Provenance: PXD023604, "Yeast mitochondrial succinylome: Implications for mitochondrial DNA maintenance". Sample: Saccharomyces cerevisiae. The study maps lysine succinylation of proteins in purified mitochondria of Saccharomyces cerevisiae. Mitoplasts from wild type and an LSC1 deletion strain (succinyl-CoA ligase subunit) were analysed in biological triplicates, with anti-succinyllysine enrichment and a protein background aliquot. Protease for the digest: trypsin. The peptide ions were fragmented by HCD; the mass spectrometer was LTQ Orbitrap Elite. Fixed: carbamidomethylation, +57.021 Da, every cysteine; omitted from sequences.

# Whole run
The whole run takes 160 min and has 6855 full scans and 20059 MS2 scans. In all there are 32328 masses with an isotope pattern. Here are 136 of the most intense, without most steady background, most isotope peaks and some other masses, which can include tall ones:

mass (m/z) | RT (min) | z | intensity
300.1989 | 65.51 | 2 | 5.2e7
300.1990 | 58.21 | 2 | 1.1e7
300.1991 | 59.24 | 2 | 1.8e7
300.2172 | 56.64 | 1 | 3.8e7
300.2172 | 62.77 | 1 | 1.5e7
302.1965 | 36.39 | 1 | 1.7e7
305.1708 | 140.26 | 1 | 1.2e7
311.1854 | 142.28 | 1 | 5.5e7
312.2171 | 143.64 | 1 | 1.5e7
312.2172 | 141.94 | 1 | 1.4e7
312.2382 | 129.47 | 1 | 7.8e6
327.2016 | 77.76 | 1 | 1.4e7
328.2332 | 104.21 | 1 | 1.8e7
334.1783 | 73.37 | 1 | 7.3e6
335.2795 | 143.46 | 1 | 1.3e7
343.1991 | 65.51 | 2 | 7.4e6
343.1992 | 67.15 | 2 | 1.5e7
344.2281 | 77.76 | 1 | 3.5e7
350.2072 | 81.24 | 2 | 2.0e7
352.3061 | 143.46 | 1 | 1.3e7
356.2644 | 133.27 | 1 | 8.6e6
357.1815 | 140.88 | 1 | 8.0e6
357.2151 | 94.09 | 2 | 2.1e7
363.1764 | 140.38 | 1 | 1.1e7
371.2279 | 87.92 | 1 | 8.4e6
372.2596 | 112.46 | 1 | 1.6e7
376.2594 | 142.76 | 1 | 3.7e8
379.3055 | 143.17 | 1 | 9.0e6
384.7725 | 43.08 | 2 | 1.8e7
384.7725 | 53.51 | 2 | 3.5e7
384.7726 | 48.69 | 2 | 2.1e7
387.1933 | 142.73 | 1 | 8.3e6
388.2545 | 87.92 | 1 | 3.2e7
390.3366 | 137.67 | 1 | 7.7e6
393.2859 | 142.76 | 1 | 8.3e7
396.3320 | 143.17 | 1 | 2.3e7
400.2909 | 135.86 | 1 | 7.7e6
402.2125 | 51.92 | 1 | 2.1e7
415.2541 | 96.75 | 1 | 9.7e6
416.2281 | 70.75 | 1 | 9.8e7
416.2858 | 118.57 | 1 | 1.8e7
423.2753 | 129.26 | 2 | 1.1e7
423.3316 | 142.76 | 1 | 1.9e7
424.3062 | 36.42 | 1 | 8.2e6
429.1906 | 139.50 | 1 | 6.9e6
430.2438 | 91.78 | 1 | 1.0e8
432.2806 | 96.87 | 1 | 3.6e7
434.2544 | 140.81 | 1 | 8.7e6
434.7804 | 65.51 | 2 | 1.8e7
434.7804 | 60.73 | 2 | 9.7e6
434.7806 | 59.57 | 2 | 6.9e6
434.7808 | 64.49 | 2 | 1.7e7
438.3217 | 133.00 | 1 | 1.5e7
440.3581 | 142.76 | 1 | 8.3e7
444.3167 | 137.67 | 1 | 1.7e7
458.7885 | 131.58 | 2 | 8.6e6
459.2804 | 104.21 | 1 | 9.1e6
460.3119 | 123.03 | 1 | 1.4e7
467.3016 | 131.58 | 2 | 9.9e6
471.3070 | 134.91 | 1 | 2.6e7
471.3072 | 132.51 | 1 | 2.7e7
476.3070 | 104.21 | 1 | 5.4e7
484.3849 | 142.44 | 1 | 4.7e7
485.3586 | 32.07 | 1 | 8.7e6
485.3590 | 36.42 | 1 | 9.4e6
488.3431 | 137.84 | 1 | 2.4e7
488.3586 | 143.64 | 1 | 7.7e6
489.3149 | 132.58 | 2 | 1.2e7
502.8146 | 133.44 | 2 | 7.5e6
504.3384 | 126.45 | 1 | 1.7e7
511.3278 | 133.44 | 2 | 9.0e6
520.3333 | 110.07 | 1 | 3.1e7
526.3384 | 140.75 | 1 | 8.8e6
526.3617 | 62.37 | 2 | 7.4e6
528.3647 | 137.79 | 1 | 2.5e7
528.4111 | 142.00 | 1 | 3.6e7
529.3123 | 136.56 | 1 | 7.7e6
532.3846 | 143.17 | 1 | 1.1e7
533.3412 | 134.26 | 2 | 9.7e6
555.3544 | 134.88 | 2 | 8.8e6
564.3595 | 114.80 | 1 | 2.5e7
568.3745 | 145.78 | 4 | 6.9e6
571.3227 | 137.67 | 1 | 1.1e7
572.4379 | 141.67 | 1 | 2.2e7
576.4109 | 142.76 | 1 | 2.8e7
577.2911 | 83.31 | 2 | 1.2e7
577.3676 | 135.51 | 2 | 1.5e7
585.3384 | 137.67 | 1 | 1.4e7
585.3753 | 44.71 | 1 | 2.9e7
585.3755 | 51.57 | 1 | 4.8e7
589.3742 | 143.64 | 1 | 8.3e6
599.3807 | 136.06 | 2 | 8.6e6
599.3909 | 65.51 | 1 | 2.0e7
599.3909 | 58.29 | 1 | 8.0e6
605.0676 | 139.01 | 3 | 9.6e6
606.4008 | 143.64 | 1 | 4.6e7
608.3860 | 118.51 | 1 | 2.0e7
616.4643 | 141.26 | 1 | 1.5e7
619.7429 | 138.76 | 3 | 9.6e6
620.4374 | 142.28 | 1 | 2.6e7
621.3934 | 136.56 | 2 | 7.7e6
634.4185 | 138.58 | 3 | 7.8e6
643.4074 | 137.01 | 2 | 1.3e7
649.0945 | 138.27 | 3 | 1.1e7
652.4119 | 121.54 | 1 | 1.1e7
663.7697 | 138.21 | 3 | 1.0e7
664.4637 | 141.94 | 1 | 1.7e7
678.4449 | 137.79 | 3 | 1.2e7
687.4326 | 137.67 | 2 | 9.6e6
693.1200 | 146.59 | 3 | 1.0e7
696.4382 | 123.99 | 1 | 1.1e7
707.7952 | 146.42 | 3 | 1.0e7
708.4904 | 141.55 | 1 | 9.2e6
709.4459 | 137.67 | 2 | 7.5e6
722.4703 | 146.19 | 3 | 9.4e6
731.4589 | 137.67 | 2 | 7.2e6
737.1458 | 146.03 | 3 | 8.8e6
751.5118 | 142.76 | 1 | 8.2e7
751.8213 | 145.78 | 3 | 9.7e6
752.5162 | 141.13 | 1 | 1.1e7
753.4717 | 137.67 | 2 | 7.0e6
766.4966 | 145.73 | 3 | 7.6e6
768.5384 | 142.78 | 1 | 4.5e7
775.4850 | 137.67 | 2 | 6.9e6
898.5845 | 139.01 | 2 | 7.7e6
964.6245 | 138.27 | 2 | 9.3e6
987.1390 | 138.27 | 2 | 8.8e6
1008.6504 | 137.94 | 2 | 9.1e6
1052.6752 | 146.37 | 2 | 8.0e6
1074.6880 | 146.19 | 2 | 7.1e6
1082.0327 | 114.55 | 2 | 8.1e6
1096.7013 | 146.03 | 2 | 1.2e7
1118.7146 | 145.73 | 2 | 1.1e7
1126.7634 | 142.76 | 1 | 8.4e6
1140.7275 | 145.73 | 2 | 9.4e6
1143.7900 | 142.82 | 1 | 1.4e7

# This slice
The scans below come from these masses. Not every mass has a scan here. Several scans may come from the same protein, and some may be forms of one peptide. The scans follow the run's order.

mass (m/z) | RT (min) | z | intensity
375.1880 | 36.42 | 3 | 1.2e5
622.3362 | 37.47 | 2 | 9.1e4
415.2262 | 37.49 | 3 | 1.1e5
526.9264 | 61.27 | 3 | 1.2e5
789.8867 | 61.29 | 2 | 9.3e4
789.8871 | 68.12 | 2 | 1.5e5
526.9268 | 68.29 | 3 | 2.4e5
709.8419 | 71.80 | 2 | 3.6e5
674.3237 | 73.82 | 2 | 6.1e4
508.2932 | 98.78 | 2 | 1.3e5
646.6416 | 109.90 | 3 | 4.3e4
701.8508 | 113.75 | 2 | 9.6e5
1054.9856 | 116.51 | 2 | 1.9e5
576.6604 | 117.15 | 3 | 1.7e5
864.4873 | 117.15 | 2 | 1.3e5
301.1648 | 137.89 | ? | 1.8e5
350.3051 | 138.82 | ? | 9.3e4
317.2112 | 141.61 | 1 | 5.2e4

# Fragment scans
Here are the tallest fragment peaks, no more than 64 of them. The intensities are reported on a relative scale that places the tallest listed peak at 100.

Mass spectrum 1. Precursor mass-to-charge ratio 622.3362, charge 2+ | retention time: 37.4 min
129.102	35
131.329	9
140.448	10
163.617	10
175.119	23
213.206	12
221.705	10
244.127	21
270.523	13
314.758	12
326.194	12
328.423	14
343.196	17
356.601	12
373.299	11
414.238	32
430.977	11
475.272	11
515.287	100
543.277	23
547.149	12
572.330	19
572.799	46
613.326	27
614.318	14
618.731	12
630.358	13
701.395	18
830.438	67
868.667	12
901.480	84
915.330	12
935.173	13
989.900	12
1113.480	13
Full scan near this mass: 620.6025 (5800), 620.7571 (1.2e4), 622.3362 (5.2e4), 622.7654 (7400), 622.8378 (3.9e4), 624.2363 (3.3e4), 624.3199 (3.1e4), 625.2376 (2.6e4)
Fragment matches: 175.119 = y1+ +R; 630.358 = y4+ +QK[Succinyl]V; 701.395 = y5+ +A; 830.438 = y6+ +E; 901.480 = y7+ +A; 515.287 = y8++ +K; 572.799 = y9++ +D; 343.196 = b3+ +VDK; 414.238 = b4+ +A; 543.277 = b5+ +E; 614.318 = b6+ +A; 613.326 = precursor-H2O++; 244.127 = internal DK
Rank 1: VDKAEAQK[Succinyl]VR - near certain
Source protein: Import motor subunit, mitochondrial (SSC1, P0CS90)

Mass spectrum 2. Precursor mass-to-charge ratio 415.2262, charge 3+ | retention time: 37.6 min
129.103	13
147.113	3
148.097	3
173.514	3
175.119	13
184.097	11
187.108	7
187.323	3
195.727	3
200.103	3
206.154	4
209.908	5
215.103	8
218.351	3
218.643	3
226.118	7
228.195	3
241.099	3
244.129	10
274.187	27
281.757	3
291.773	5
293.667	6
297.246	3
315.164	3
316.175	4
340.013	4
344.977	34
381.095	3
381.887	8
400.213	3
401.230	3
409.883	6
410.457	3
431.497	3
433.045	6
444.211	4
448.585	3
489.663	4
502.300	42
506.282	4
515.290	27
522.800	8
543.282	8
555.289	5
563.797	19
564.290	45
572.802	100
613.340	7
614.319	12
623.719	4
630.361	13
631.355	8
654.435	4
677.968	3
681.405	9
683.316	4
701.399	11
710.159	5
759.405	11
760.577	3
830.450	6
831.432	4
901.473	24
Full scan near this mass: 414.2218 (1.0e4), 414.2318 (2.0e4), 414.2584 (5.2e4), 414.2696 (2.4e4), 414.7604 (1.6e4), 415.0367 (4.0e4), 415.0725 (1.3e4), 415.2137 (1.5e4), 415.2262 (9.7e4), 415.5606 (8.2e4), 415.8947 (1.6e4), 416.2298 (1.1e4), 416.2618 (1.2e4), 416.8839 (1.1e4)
Same neutral mass as scan 1, at another charge and at about the same time. Recurring here: scan 1's b6+, y1+, y4+, y5+, y6+, y7+, y8++ and y9++.
Fragment matches: 175.119 = y1+ +R; 274.187 = y2+ +V; 502.300 = y3+ +K[Succinyl]; 630.361 = y4+ +Q; 701.399 = y5+ +A; 830.450 = y6+ +E; 901.473 = y7+ +A; 515.290 = y8++ +K; 572.802 = y9++ +D; 215.103 = b2+ +VD; 543.282 = b5+ +KAE; 614.319 = b6+ +A; 613.340 = y4-NH3+; 506.282 = y8-H2O++; 563.797 = y9-H2O++; 564.290 = y9-NH3++; 187.108 = a2+; 200.103 = internal AQ; 244.129 = internal DK; 444.211 = internal DKAE
Rank 1: VDKAEAQK[Succinyl]VR - near certain
Source protein: Import motor subunit, mitochondrial (SSC1, P0CS90)

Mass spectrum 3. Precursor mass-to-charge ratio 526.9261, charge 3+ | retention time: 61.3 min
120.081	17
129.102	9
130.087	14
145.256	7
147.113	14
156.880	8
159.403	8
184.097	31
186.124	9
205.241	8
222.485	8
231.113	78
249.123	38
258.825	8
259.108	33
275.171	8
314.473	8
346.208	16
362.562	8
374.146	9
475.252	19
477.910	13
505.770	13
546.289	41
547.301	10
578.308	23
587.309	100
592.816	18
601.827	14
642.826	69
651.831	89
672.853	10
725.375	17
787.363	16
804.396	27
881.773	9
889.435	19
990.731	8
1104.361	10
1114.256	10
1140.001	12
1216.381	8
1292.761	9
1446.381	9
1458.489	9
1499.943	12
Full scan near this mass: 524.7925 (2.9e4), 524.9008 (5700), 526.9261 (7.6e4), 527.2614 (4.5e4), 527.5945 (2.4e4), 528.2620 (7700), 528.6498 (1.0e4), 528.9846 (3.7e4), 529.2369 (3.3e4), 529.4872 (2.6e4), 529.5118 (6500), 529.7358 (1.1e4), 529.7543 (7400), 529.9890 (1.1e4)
Fragment matches: 147.113 = y1+ +K; 275.171 = y2+ +Q; 346.208 = y3+ +A; 475.252 = y4+ +E; 546.289 = y5+ +A; 587.309 = y10++; 651.831 = y11++ +E; 129.102 = y1-H2O+; 130.087 = y1-NH3+; 578.308 = y10-H2O++; 642.826 = y11-H2O++; 259.108 = b2-H2O+; 787.363 = b7-H2O+; 249.123 = a2+; 186.124 = internal GK; 120.081 = imm(F)
Rank 1: EFEGKVDK[Succinyl]AEAQK - near certain
Source protein: Import motor subunit, mitochondrial (SSC1, P0CS90)

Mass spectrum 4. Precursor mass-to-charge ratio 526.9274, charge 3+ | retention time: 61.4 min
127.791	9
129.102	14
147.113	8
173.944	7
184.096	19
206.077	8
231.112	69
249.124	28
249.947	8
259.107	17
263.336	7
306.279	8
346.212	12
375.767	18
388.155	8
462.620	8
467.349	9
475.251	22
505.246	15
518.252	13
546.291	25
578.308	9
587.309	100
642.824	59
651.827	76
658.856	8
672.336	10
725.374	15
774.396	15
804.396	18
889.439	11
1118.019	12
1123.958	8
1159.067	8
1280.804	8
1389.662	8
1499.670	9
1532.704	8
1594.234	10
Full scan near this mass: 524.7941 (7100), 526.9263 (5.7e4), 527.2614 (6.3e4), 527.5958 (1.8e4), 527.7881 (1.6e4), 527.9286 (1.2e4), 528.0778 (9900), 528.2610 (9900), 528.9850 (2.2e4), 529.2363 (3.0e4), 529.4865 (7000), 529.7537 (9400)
The same precursor as scan 3 and at about the same time. Recurring here: that scan's y1+, y3+, y4+, y5+, y10++ and y11++.
Fragment matches: 147.113 = y1+ +K; 346.212 = y3+ +AQ; 475.251 = y4+ +E; 546.291 = y5+ +A; 774.396 = y6+ +K[Succinyl]; 889.439 = y7+ +D; 587.309 = y10++ +GKV; 651.827 = y11++ +E; 725.374 = y12++ +F; 129.102 = y1-H2O+; 578.308 = y10-H2O++; 642.824 = y11-H2O++; 259.107 = b2-H2O+; 388.155 = b3-H2O+; 672.336 = b6-H2O+; 249.124 = a2+
Rank 1: EFEGKVDK[Succinyl]AEAQK - near certain
Source protein: Import motor subunit, mitochondrial (SSC1, P0CS90)

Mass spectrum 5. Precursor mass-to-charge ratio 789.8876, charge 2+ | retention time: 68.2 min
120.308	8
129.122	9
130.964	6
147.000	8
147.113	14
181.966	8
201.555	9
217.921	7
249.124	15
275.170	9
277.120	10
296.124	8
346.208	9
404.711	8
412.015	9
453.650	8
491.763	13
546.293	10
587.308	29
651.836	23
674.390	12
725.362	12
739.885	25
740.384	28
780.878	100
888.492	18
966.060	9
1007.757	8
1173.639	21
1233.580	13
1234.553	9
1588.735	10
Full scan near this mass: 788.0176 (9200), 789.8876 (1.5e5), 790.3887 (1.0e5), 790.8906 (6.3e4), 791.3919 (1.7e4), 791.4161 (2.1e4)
Same neutral mass as scan 4, in a different charge state, but 7 min later. A modification may sit on another residue here, which would move the fragments between the two sites. Shared peaks include scan 4's y1+, y3+, y5+, y10++, y11++ and y12++.
Fragment matches: 147.113 = y1+ +K; 275.170 = y2+ +Q; 346.208 = y3+ +A; 546.293 = y5+ +AE; 674.390 = y6+ +K; 888.492 = y8+ +VD; 1173.639 = y10+ +GK[Succinyl]; 587.308 = y10++; 651.836 = y11++ +E; 725.362 = y12++ +F; 277.120 = b2+ +EF; 1233.580 = b10+; 249.124 = a2+; 780.878 = precursor-H2O++
Rank 1: EFEGK[Succinyl]VDKAEAQK - near certain
Source protein: Import motor subunit, mitochondrial (SSC1, P0CS90)

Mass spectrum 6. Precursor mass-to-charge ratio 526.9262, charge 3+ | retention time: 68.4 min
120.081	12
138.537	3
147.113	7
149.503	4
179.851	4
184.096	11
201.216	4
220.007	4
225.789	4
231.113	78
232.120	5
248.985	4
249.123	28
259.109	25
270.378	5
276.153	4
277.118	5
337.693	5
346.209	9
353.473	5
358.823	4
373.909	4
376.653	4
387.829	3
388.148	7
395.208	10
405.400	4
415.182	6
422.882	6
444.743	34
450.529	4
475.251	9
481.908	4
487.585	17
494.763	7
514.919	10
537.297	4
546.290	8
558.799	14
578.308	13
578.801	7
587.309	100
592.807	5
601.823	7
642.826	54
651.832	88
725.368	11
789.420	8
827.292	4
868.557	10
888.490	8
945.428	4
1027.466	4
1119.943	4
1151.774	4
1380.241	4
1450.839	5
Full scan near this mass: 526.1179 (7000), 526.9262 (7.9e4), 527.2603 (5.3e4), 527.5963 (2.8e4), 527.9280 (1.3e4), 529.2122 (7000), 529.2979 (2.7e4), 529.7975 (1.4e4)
The same precursor as scan 3, but 7 min later. A modification may sit on another residue here, which would move the fragments between the two sites. Recurring here: scan 3's y1+, y3+, y4+, y5+, y10++ and y11++.
Fragment matches: 147.113 = y1+ +K; 346.209 = y3+ +AQ; 475.251 = y4+ +E; 546.290 = y5+ +A; 337.693 = y6++ +K; 395.208 = y7++ +D; 444.743 = y8++ +V; 558.799 = y9++ +K[Succinyl]; 587.309 = y10++ +G; 651.832 = y11++ +E; 725.368 = y12++ +F; 277.118 = b2+ +EF; 578.308 = y10-H2O++; 578.801 = y10-NH3++; 642.826 = y11-H2O++; 259.109 = b2-H2O+; 388.148 = b3-H2O+; 249.123 = a2+; 415.182 = internal EGK[Succinyl]; 120.081 = imm(F)
Rank 1: EFEGK[Succinyl]VDKAEAQK - near certain
Source protein: Import motor subunit, mitochondrial (SSC1, P0CS90)

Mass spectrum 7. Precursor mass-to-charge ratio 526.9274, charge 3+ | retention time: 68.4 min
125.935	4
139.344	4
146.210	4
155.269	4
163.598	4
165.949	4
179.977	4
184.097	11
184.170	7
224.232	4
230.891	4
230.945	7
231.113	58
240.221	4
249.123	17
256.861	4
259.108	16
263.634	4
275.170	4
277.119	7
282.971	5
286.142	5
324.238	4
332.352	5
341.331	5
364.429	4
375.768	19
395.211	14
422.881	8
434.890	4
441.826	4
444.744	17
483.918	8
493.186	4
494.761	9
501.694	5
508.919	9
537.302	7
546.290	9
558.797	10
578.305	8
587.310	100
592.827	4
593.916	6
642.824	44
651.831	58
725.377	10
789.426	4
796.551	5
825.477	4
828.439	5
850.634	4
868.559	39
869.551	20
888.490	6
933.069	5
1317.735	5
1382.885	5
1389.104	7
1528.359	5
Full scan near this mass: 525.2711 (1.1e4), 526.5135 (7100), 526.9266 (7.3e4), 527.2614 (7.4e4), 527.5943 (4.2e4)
The same precursor as scan 4, but 7 min later. A modification may sit on another residue here, which would move the fragments between the two sites. The peaks in common include that scan's y5+, y10++, y11++ and y12++.
Fragment matches: 275.170 = y2+ +QK; 546.290 = y5+ +AEA; 789.426 = y7+ +DK; 395.211 = y7++; 888.490 = y8+ +V; 444.744 = y8++; 558.797 = y9++ +K[Succinyl]; 587.310 = y10++ +G; 651.831 = y11++ +E; 434.890 = y11+++; 725.377 = y12++ +F; 277.119 = b2+ +EF; 578.305 = y10-H2O++; 642.824 = y11-H2O++; 259.108 = b2-H2O+; 249.123 = a2+; 286.142 = internal GK[Succinyl]
Rank 1: EFEGK[Succinyl]VDKAEAQK - near certain
Source protein: Import motor subunit, mitochondrial (SSC1, P0CS90)

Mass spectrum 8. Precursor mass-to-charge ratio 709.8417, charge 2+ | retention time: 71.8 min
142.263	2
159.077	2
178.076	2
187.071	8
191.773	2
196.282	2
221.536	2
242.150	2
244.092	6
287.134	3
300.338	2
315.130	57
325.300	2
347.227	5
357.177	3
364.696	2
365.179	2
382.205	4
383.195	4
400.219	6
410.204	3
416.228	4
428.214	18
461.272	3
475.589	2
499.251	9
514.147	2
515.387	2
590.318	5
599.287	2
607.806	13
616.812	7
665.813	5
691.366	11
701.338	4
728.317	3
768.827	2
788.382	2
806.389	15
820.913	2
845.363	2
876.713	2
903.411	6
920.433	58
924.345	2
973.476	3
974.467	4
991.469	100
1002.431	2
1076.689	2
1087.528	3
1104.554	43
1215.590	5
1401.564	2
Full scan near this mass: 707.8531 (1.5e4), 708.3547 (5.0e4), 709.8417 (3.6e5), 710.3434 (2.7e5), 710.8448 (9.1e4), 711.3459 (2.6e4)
Fragment matches: 347.227 = y3+ +SLK; 461.272 = y4+ +N; 590.318 = y5+ +E; 691.366 = y6+ +T; 806.389 = y7+ +D; 920.433 = y8+ +N; 991.469 = y9+ +A; 1104.554 = y10+ +L; 616.812 = y11++ +Q; 187.071 = b2+ +AD; 315.130 = b3+ +Q; 428.214 = b4+ +L; 499.251 = b5+ +A; 728.317 = b7+ +ND; 788.382 = y7-H2O+; 903.411 = y8-NH3+; 1087.528 = y10-NH3+; 1215.590 = y11-NH3+; 607.806 = y11-H2O++; 665.813 = y12-NH3++; 410.204 = b4-H2O+; 159.077 = a2+; 287.134 = a3+; 400.219 = a4+; 242.150 = internal QL; 244.092 = internal DQ; 357.177 = internal DQL
Rank 1: ADQLANDTENSLK - likely; or ADQLANDTENSIK - long shot
Source protein: Import motor subunit, mitochondrial (SSC1, P0CS90) (or a close relative)

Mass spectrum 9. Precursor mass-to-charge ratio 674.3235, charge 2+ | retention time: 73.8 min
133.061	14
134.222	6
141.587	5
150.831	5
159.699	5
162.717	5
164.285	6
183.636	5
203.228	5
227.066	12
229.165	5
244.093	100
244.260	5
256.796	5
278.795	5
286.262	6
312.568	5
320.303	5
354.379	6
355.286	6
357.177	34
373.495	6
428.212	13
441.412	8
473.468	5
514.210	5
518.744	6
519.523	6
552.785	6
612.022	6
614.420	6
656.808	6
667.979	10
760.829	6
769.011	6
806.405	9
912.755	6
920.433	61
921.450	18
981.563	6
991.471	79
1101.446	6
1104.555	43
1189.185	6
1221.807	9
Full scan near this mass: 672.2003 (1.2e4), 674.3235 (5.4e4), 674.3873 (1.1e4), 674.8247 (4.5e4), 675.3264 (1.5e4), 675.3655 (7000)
Fragment matches: 920.433 = y8+; 991.471 = y9+ +A; 1104.555 = y10+ +L; 552.785 = y10++; 244.093 = b2+ +DQ; 357.177 = b3+ +L; 428.212 = b4+ +A; 227.066 = b2-NH3+
Rank 1: DQLANDTENSIK - long shot; or DQLANDTENSLK - long shot
Source protein: Import motor subunit, mitochondrial (SSC1, P0CS90) (or a close relative), if the peptide is right

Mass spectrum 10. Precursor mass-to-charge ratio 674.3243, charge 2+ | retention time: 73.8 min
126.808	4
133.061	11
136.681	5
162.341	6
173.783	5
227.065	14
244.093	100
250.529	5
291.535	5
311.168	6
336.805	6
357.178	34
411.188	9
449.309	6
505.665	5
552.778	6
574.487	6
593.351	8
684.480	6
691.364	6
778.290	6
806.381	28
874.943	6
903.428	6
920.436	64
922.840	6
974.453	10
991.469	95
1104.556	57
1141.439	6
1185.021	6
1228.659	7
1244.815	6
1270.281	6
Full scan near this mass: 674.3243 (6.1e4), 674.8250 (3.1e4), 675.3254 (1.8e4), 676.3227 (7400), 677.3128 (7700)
Fragment matches: 691.364 = y6+; 920.436 = y8+ +ND; 991.469 = y9+ +A; 1104.556 = y10+ +L; 552.778 = y10++; 244.093 = b2+ +DQ; 357.178 = b3+ +L; 974.453 = y9-NH3+; 227.065 = b2-NH3+; 411.188 = b4-NH3+
Rank 1: DQLANDTENSIK - toss-up; or DQLANDTENSLK - toss-up
Source protein: Import motor subunit, mitochondrial (SSC1, P0CS90) (or a close relative)

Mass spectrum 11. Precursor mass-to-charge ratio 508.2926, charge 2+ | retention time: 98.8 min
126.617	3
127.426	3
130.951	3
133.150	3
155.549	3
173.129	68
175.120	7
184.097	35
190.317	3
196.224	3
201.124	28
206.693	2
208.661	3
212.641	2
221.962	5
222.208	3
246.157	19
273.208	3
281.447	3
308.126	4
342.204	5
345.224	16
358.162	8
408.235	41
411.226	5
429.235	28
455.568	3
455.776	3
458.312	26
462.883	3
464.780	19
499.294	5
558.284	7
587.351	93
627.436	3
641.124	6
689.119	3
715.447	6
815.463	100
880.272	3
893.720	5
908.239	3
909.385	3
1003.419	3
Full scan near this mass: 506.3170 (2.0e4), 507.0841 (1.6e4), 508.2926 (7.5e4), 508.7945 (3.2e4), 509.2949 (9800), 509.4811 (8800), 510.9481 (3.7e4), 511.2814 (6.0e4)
Fragment matches: 175.120 = y1+ +R; 246.157 = y2+ +A; 345.224 = y3+ +V; 458.312 = y4+ +L; 587.351 = y5+ +E; 815.463 = y6+ +K[Succinyl]; 408.235 = y6++; 464.780 = y7++ +L; 201.124 = b2+ +SL; 429.235 = b3+ +K[Succinyl]; 558.284 = b4+ +E; 455.776 = y7-H2O++; 411.226 = b3-H2O+; 173.129 = a2+; 499.294 = precursor-H2O++; 342.204 = internal LK[Succinyl]; 358.162 = internal K[Succinyl]E
Rank 1: SLK[Succinyl]ELVAR - very likely
Source protein: Import motor subunit, mitochondrial (SSC1, P0CS90)

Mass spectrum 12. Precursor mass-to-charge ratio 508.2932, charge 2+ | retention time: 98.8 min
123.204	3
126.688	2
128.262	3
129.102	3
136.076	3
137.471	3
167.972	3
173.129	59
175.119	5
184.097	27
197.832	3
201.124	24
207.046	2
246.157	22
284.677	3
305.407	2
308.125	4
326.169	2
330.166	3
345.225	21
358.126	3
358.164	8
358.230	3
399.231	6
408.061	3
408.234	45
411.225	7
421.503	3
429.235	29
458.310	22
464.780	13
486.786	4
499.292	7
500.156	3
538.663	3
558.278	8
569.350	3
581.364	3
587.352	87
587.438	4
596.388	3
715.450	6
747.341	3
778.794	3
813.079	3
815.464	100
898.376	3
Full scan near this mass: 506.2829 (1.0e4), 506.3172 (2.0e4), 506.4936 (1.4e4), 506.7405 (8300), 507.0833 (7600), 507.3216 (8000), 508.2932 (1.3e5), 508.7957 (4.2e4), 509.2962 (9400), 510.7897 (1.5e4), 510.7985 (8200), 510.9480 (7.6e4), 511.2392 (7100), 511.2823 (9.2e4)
Same precursor as scan 11 and at about the same time. Recurring here: that scan's y1+, y2+, y3+, y4+, y5+, y6+, y6++ and y7++.
Fragment matches: 175.119 = y1+ +R; 246.157 = y2+ +A; 345.225 = y3+ +V; 458.310 = y4+ +L; 587.352 = y5+ +E; 815.464 = y6+ +K[Succinyl]; 408.234 = y6++; 464.780 = y7++ +L; 201.124 = b2+ +SL; 429.235 = b3+ +K[Succinyl]; 558.278 = b4+ +E; 399.231 = y6-H2O++; 411.225 = b3-H2O+; 173.129 = a2+; 499.292 = precursor-H2O++; 330.166 = internal K[Succinyl]E-CO; 358.164 = internal K[Succinyl]E
Rank 1: SLK[Succinyl]ELVAR - very likely
Source protein: Import motor subunit, mitochondrial (SSC1, P0CS90)

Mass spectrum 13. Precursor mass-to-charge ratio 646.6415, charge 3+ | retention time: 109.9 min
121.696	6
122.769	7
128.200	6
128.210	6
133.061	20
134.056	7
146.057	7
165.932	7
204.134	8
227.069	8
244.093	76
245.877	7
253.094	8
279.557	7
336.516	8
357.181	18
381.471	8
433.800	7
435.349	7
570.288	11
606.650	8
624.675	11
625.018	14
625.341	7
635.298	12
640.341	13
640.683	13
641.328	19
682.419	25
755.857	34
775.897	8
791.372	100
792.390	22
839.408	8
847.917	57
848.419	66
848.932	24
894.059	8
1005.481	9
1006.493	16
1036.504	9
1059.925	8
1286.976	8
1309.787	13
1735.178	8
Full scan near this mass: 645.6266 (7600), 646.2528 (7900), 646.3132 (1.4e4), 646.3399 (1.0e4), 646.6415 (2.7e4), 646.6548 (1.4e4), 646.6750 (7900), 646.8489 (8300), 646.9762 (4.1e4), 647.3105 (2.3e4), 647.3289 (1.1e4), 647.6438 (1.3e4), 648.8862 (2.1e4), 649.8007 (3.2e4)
Fragment matches: 204.134 = y2+ +GK; 641.328 = y11++; 755.857 = y13++ +ND; 791.372 = y14++ +A; 847.917 = y15++ +L; 244.093 = b2+ +DQ; 357.181 = b3+ +L; 839.408 = y15-NH3++; 227.069 = b2-NH3+; 848.419 = y15++ 13C
Rank 1: DQLANDTENSIKEFEGK - toss-up; or DQLANDTENSLKEFEGK - toss-up
Source protein: Import motor subunit, mitochondrial (SSC1, P0CS90) (or a close relative)

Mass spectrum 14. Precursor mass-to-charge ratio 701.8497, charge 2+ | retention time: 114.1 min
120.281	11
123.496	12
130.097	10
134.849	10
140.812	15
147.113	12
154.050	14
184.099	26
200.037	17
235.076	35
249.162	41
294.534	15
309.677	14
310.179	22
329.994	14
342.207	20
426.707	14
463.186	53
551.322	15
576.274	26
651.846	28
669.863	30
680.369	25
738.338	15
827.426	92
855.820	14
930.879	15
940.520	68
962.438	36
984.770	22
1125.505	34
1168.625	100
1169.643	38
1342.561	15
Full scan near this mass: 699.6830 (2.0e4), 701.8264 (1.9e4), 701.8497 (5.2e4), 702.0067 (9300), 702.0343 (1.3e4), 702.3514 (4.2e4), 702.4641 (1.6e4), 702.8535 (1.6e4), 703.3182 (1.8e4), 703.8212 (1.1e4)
Fragment matches: 147.113 = y1+ +K; 310.179 = y2+ +Y; 551.322 = y4+ +QL; 680.369 = y5+ +E; 827.426 = y6+ +F; 940.520 = y7+ +L; 1168.625 = y8+ +K[Succinyl]; 235.076 = b2+ +SM[Oxidation]; 463.186 = b3+ +K[Succinyl]; 576.274 = b4+ +L; 962.438 = b7-H2O+; 342.207 = internal K[Succinyl]L
Rank 1: SM[Oxidation]K[Succinyl]LFEQLYK - very likely
Source protein: Import motor subunit, mitochondrial (SSC1, P0CS90) (or a close relative)

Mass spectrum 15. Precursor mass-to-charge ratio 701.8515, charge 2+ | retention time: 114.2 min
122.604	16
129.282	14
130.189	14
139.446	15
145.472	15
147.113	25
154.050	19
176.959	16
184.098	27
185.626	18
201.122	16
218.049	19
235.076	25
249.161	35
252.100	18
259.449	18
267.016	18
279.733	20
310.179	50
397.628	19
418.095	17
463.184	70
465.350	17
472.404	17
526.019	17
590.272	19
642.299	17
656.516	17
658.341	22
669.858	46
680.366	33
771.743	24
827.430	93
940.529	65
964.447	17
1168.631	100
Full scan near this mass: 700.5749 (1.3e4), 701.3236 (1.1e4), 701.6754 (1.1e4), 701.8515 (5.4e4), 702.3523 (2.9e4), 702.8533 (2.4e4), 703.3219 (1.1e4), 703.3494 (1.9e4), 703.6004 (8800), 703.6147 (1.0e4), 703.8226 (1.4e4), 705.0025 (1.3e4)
Same precursor as scan 14 and at about the same time. The peaks in common include that scan's b2+, b3+, y1+, y2+, y5+, y6+, y7+ and y8+.
Fragment matches: 147.113 = y1+ +K; 310.179 = y2+ +Y; 680.366 = y5+ +EQL; 827.430 = y6+ +F; 940.529 = y7+ +L; 1168.631 = y8+ +K[Succinyl]; 658.341 = y9++ +M[Oxidation]; 235.076 = b2+ +SM[Oxidation]; 463.184 = b3+ +K[Succinyl]; 669.858 = precursor-CH4SO++
Rank 1: SM[Oxidation]K[Succinyl]LFEQLYK - very likely
Source protein: Import motor subunit, mitochondrial (SSC1, P0CS90) (or a close relative)

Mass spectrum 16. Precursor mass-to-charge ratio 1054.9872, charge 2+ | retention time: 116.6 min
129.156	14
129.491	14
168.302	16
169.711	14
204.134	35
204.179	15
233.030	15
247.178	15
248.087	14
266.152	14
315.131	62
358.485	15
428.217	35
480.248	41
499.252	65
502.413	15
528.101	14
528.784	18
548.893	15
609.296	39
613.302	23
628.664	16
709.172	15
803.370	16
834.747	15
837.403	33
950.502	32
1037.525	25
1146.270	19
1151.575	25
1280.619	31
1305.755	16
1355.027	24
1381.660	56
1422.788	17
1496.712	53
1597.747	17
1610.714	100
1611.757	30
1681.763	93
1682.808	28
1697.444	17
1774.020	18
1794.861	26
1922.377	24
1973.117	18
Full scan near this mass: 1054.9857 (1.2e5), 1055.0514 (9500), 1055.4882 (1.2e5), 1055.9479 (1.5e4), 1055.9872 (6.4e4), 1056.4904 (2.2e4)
Fragment matches: 204.134 = y2+ +GK; 480.248 = y4+ +FE; 609.296 = y5+ +E; 837.403 = y6+ +K[Succinyl]; 950.502 = y7+ +L; 1037.525 = y8+ +S; 1151.575 = y9+ +N; 1280.619 = y10+ +E; 1381.660 = y11+ +T; 1496.712 = y12+ +D; 1610.714 = y13+ +N; 1681.763 = y14+ +A; 1794.861 = y15+ +L; 315.131 = b3+ +ADQ; 428.217 = b4+ +L; 499.252 = b5+ +A; 613.302 = b6+ +N; 1611.757 = b14-H2O+
Rank 1: ADQLANDTENSLK[Succinyl]EFEGK - likely; or ADQLANDTENSIK[Succinyl]EFEGK - long shot
Source protein: Import motor subunit, mitochondrial (SSC1, P0CS90) (or a close relative)

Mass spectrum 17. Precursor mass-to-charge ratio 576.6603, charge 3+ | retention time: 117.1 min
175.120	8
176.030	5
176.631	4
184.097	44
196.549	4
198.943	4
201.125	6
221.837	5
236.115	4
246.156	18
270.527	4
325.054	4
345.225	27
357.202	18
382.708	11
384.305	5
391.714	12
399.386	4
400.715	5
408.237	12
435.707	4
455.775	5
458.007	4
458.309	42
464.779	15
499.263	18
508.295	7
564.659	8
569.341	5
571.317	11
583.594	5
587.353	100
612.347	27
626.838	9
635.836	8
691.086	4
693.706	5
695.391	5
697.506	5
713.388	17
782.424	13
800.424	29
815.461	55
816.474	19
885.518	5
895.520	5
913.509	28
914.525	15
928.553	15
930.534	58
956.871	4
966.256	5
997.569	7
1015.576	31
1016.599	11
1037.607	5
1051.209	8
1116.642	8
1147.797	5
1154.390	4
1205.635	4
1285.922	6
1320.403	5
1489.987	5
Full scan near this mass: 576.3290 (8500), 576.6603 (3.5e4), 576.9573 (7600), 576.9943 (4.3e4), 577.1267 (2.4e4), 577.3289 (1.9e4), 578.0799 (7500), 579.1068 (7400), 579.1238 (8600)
Compared with scan 12, this peptide measures about 712.39 Da heavier. The peaks in common include that scan's y1+, y2+, y3+, y4+, y5+, y6+, y6++ and y7++. Moved by the same mass: that scan's b2+ to 913.509 (b8+ here).
Fragment matches: 175.120 = y1+ +R; 246.156 = y2+ +A; 345.225 = y3+ +V; 458.309 = y4+ +L; 587.353 = y5+ +E; 815.461 = y6+ +K[Succinyl]; 408.237 = y6++; 928.553 = y7+ +L; 464.779 = y7++; 1015.576 = y8+ +S; 508.295 = y8++; 1116.642 = y9+ +T; 499.263 = b4+; 612.347 = b5+ +I; 713.388 = b6+ +T; 357.202 = b6++; 800.424 = b7+ +S; 400.715 = b7++; 913.509 = b8+ +L; 571.317 = b9++ +K[Succinyl]; 635.836 = b10++ +E; 569.341 = y5-H2O+; 455.775 = y7-H2O++; 997.569 = y8-H2O+; 695.391 = b6-H2O+; 782.424 = b7-H2O+; 391.714 = b7-H2O++; 626.838 = b10-H2O++; 885.518 = a8+; 201.125 = internal SL
Rank 1: VRDQITSLK[Succinyl]ELVAR - near certain
Source protein: Import motor subunit, mitochondrial (SSC1, P0CS90)

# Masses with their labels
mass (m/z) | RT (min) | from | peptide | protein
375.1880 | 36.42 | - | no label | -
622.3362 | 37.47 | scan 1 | VDKAEAQK[Succinyl]VR | SSC1
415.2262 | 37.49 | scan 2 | VDKAEAQK[Succinyl]VR | SSC1
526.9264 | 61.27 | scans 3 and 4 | EFEGKVDK[Succinyl]AEAQK | SSC1
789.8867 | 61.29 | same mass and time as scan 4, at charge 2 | EFEGKVDK[Succinyl]AEAQK | SSC1
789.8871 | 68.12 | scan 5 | EFEGK[Succinyl]VDKAEAQK | SSC1
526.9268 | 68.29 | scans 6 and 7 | EFEGK[Succinyl]VDKAEAQK | SSC1
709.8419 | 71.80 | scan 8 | ADQLANDTENSLK (I or L uncertain) | SSC1 (or a close relative)
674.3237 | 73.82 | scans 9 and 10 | DQLANDTENSIK (I or L uncertain) | SSC1 (or a close relative)
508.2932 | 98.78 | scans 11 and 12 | SLK[Succinyl]ELVAR | SSC1
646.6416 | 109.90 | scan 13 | DQLANDTENSIKEFEGK (I or L uncertain) | SSC1 (or a close relative)
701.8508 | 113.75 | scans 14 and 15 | SM[Oxidation]K[Succinyl]LFEQLYK | SSC1 (or a close relative)
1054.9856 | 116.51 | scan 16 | ADQLANDTENSLK[Succinyl]EFEGK (I or L uncertain) | SSC1 (or a close relative)
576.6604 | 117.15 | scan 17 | VRDQITSLK[Succinyl]ELVAR | SSC1
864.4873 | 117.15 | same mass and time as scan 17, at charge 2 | VRDQITSLK[Succinyl]ELVAR | SSC1
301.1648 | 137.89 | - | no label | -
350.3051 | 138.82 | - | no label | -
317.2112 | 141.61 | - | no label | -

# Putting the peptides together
- Scans 1, 2, 3, 4, 5, 6, 7, 8, 10, 11, 12, 13, 14, 15, 16 and 17: 9 peptides of Import motor subunit, mitochondrial (SSC1, P0CS90). These scans cover residues 562-601 and 624-633 of its 654 residues. 5 of the peptides could also come from a close relative. Scan 9 may belong here too.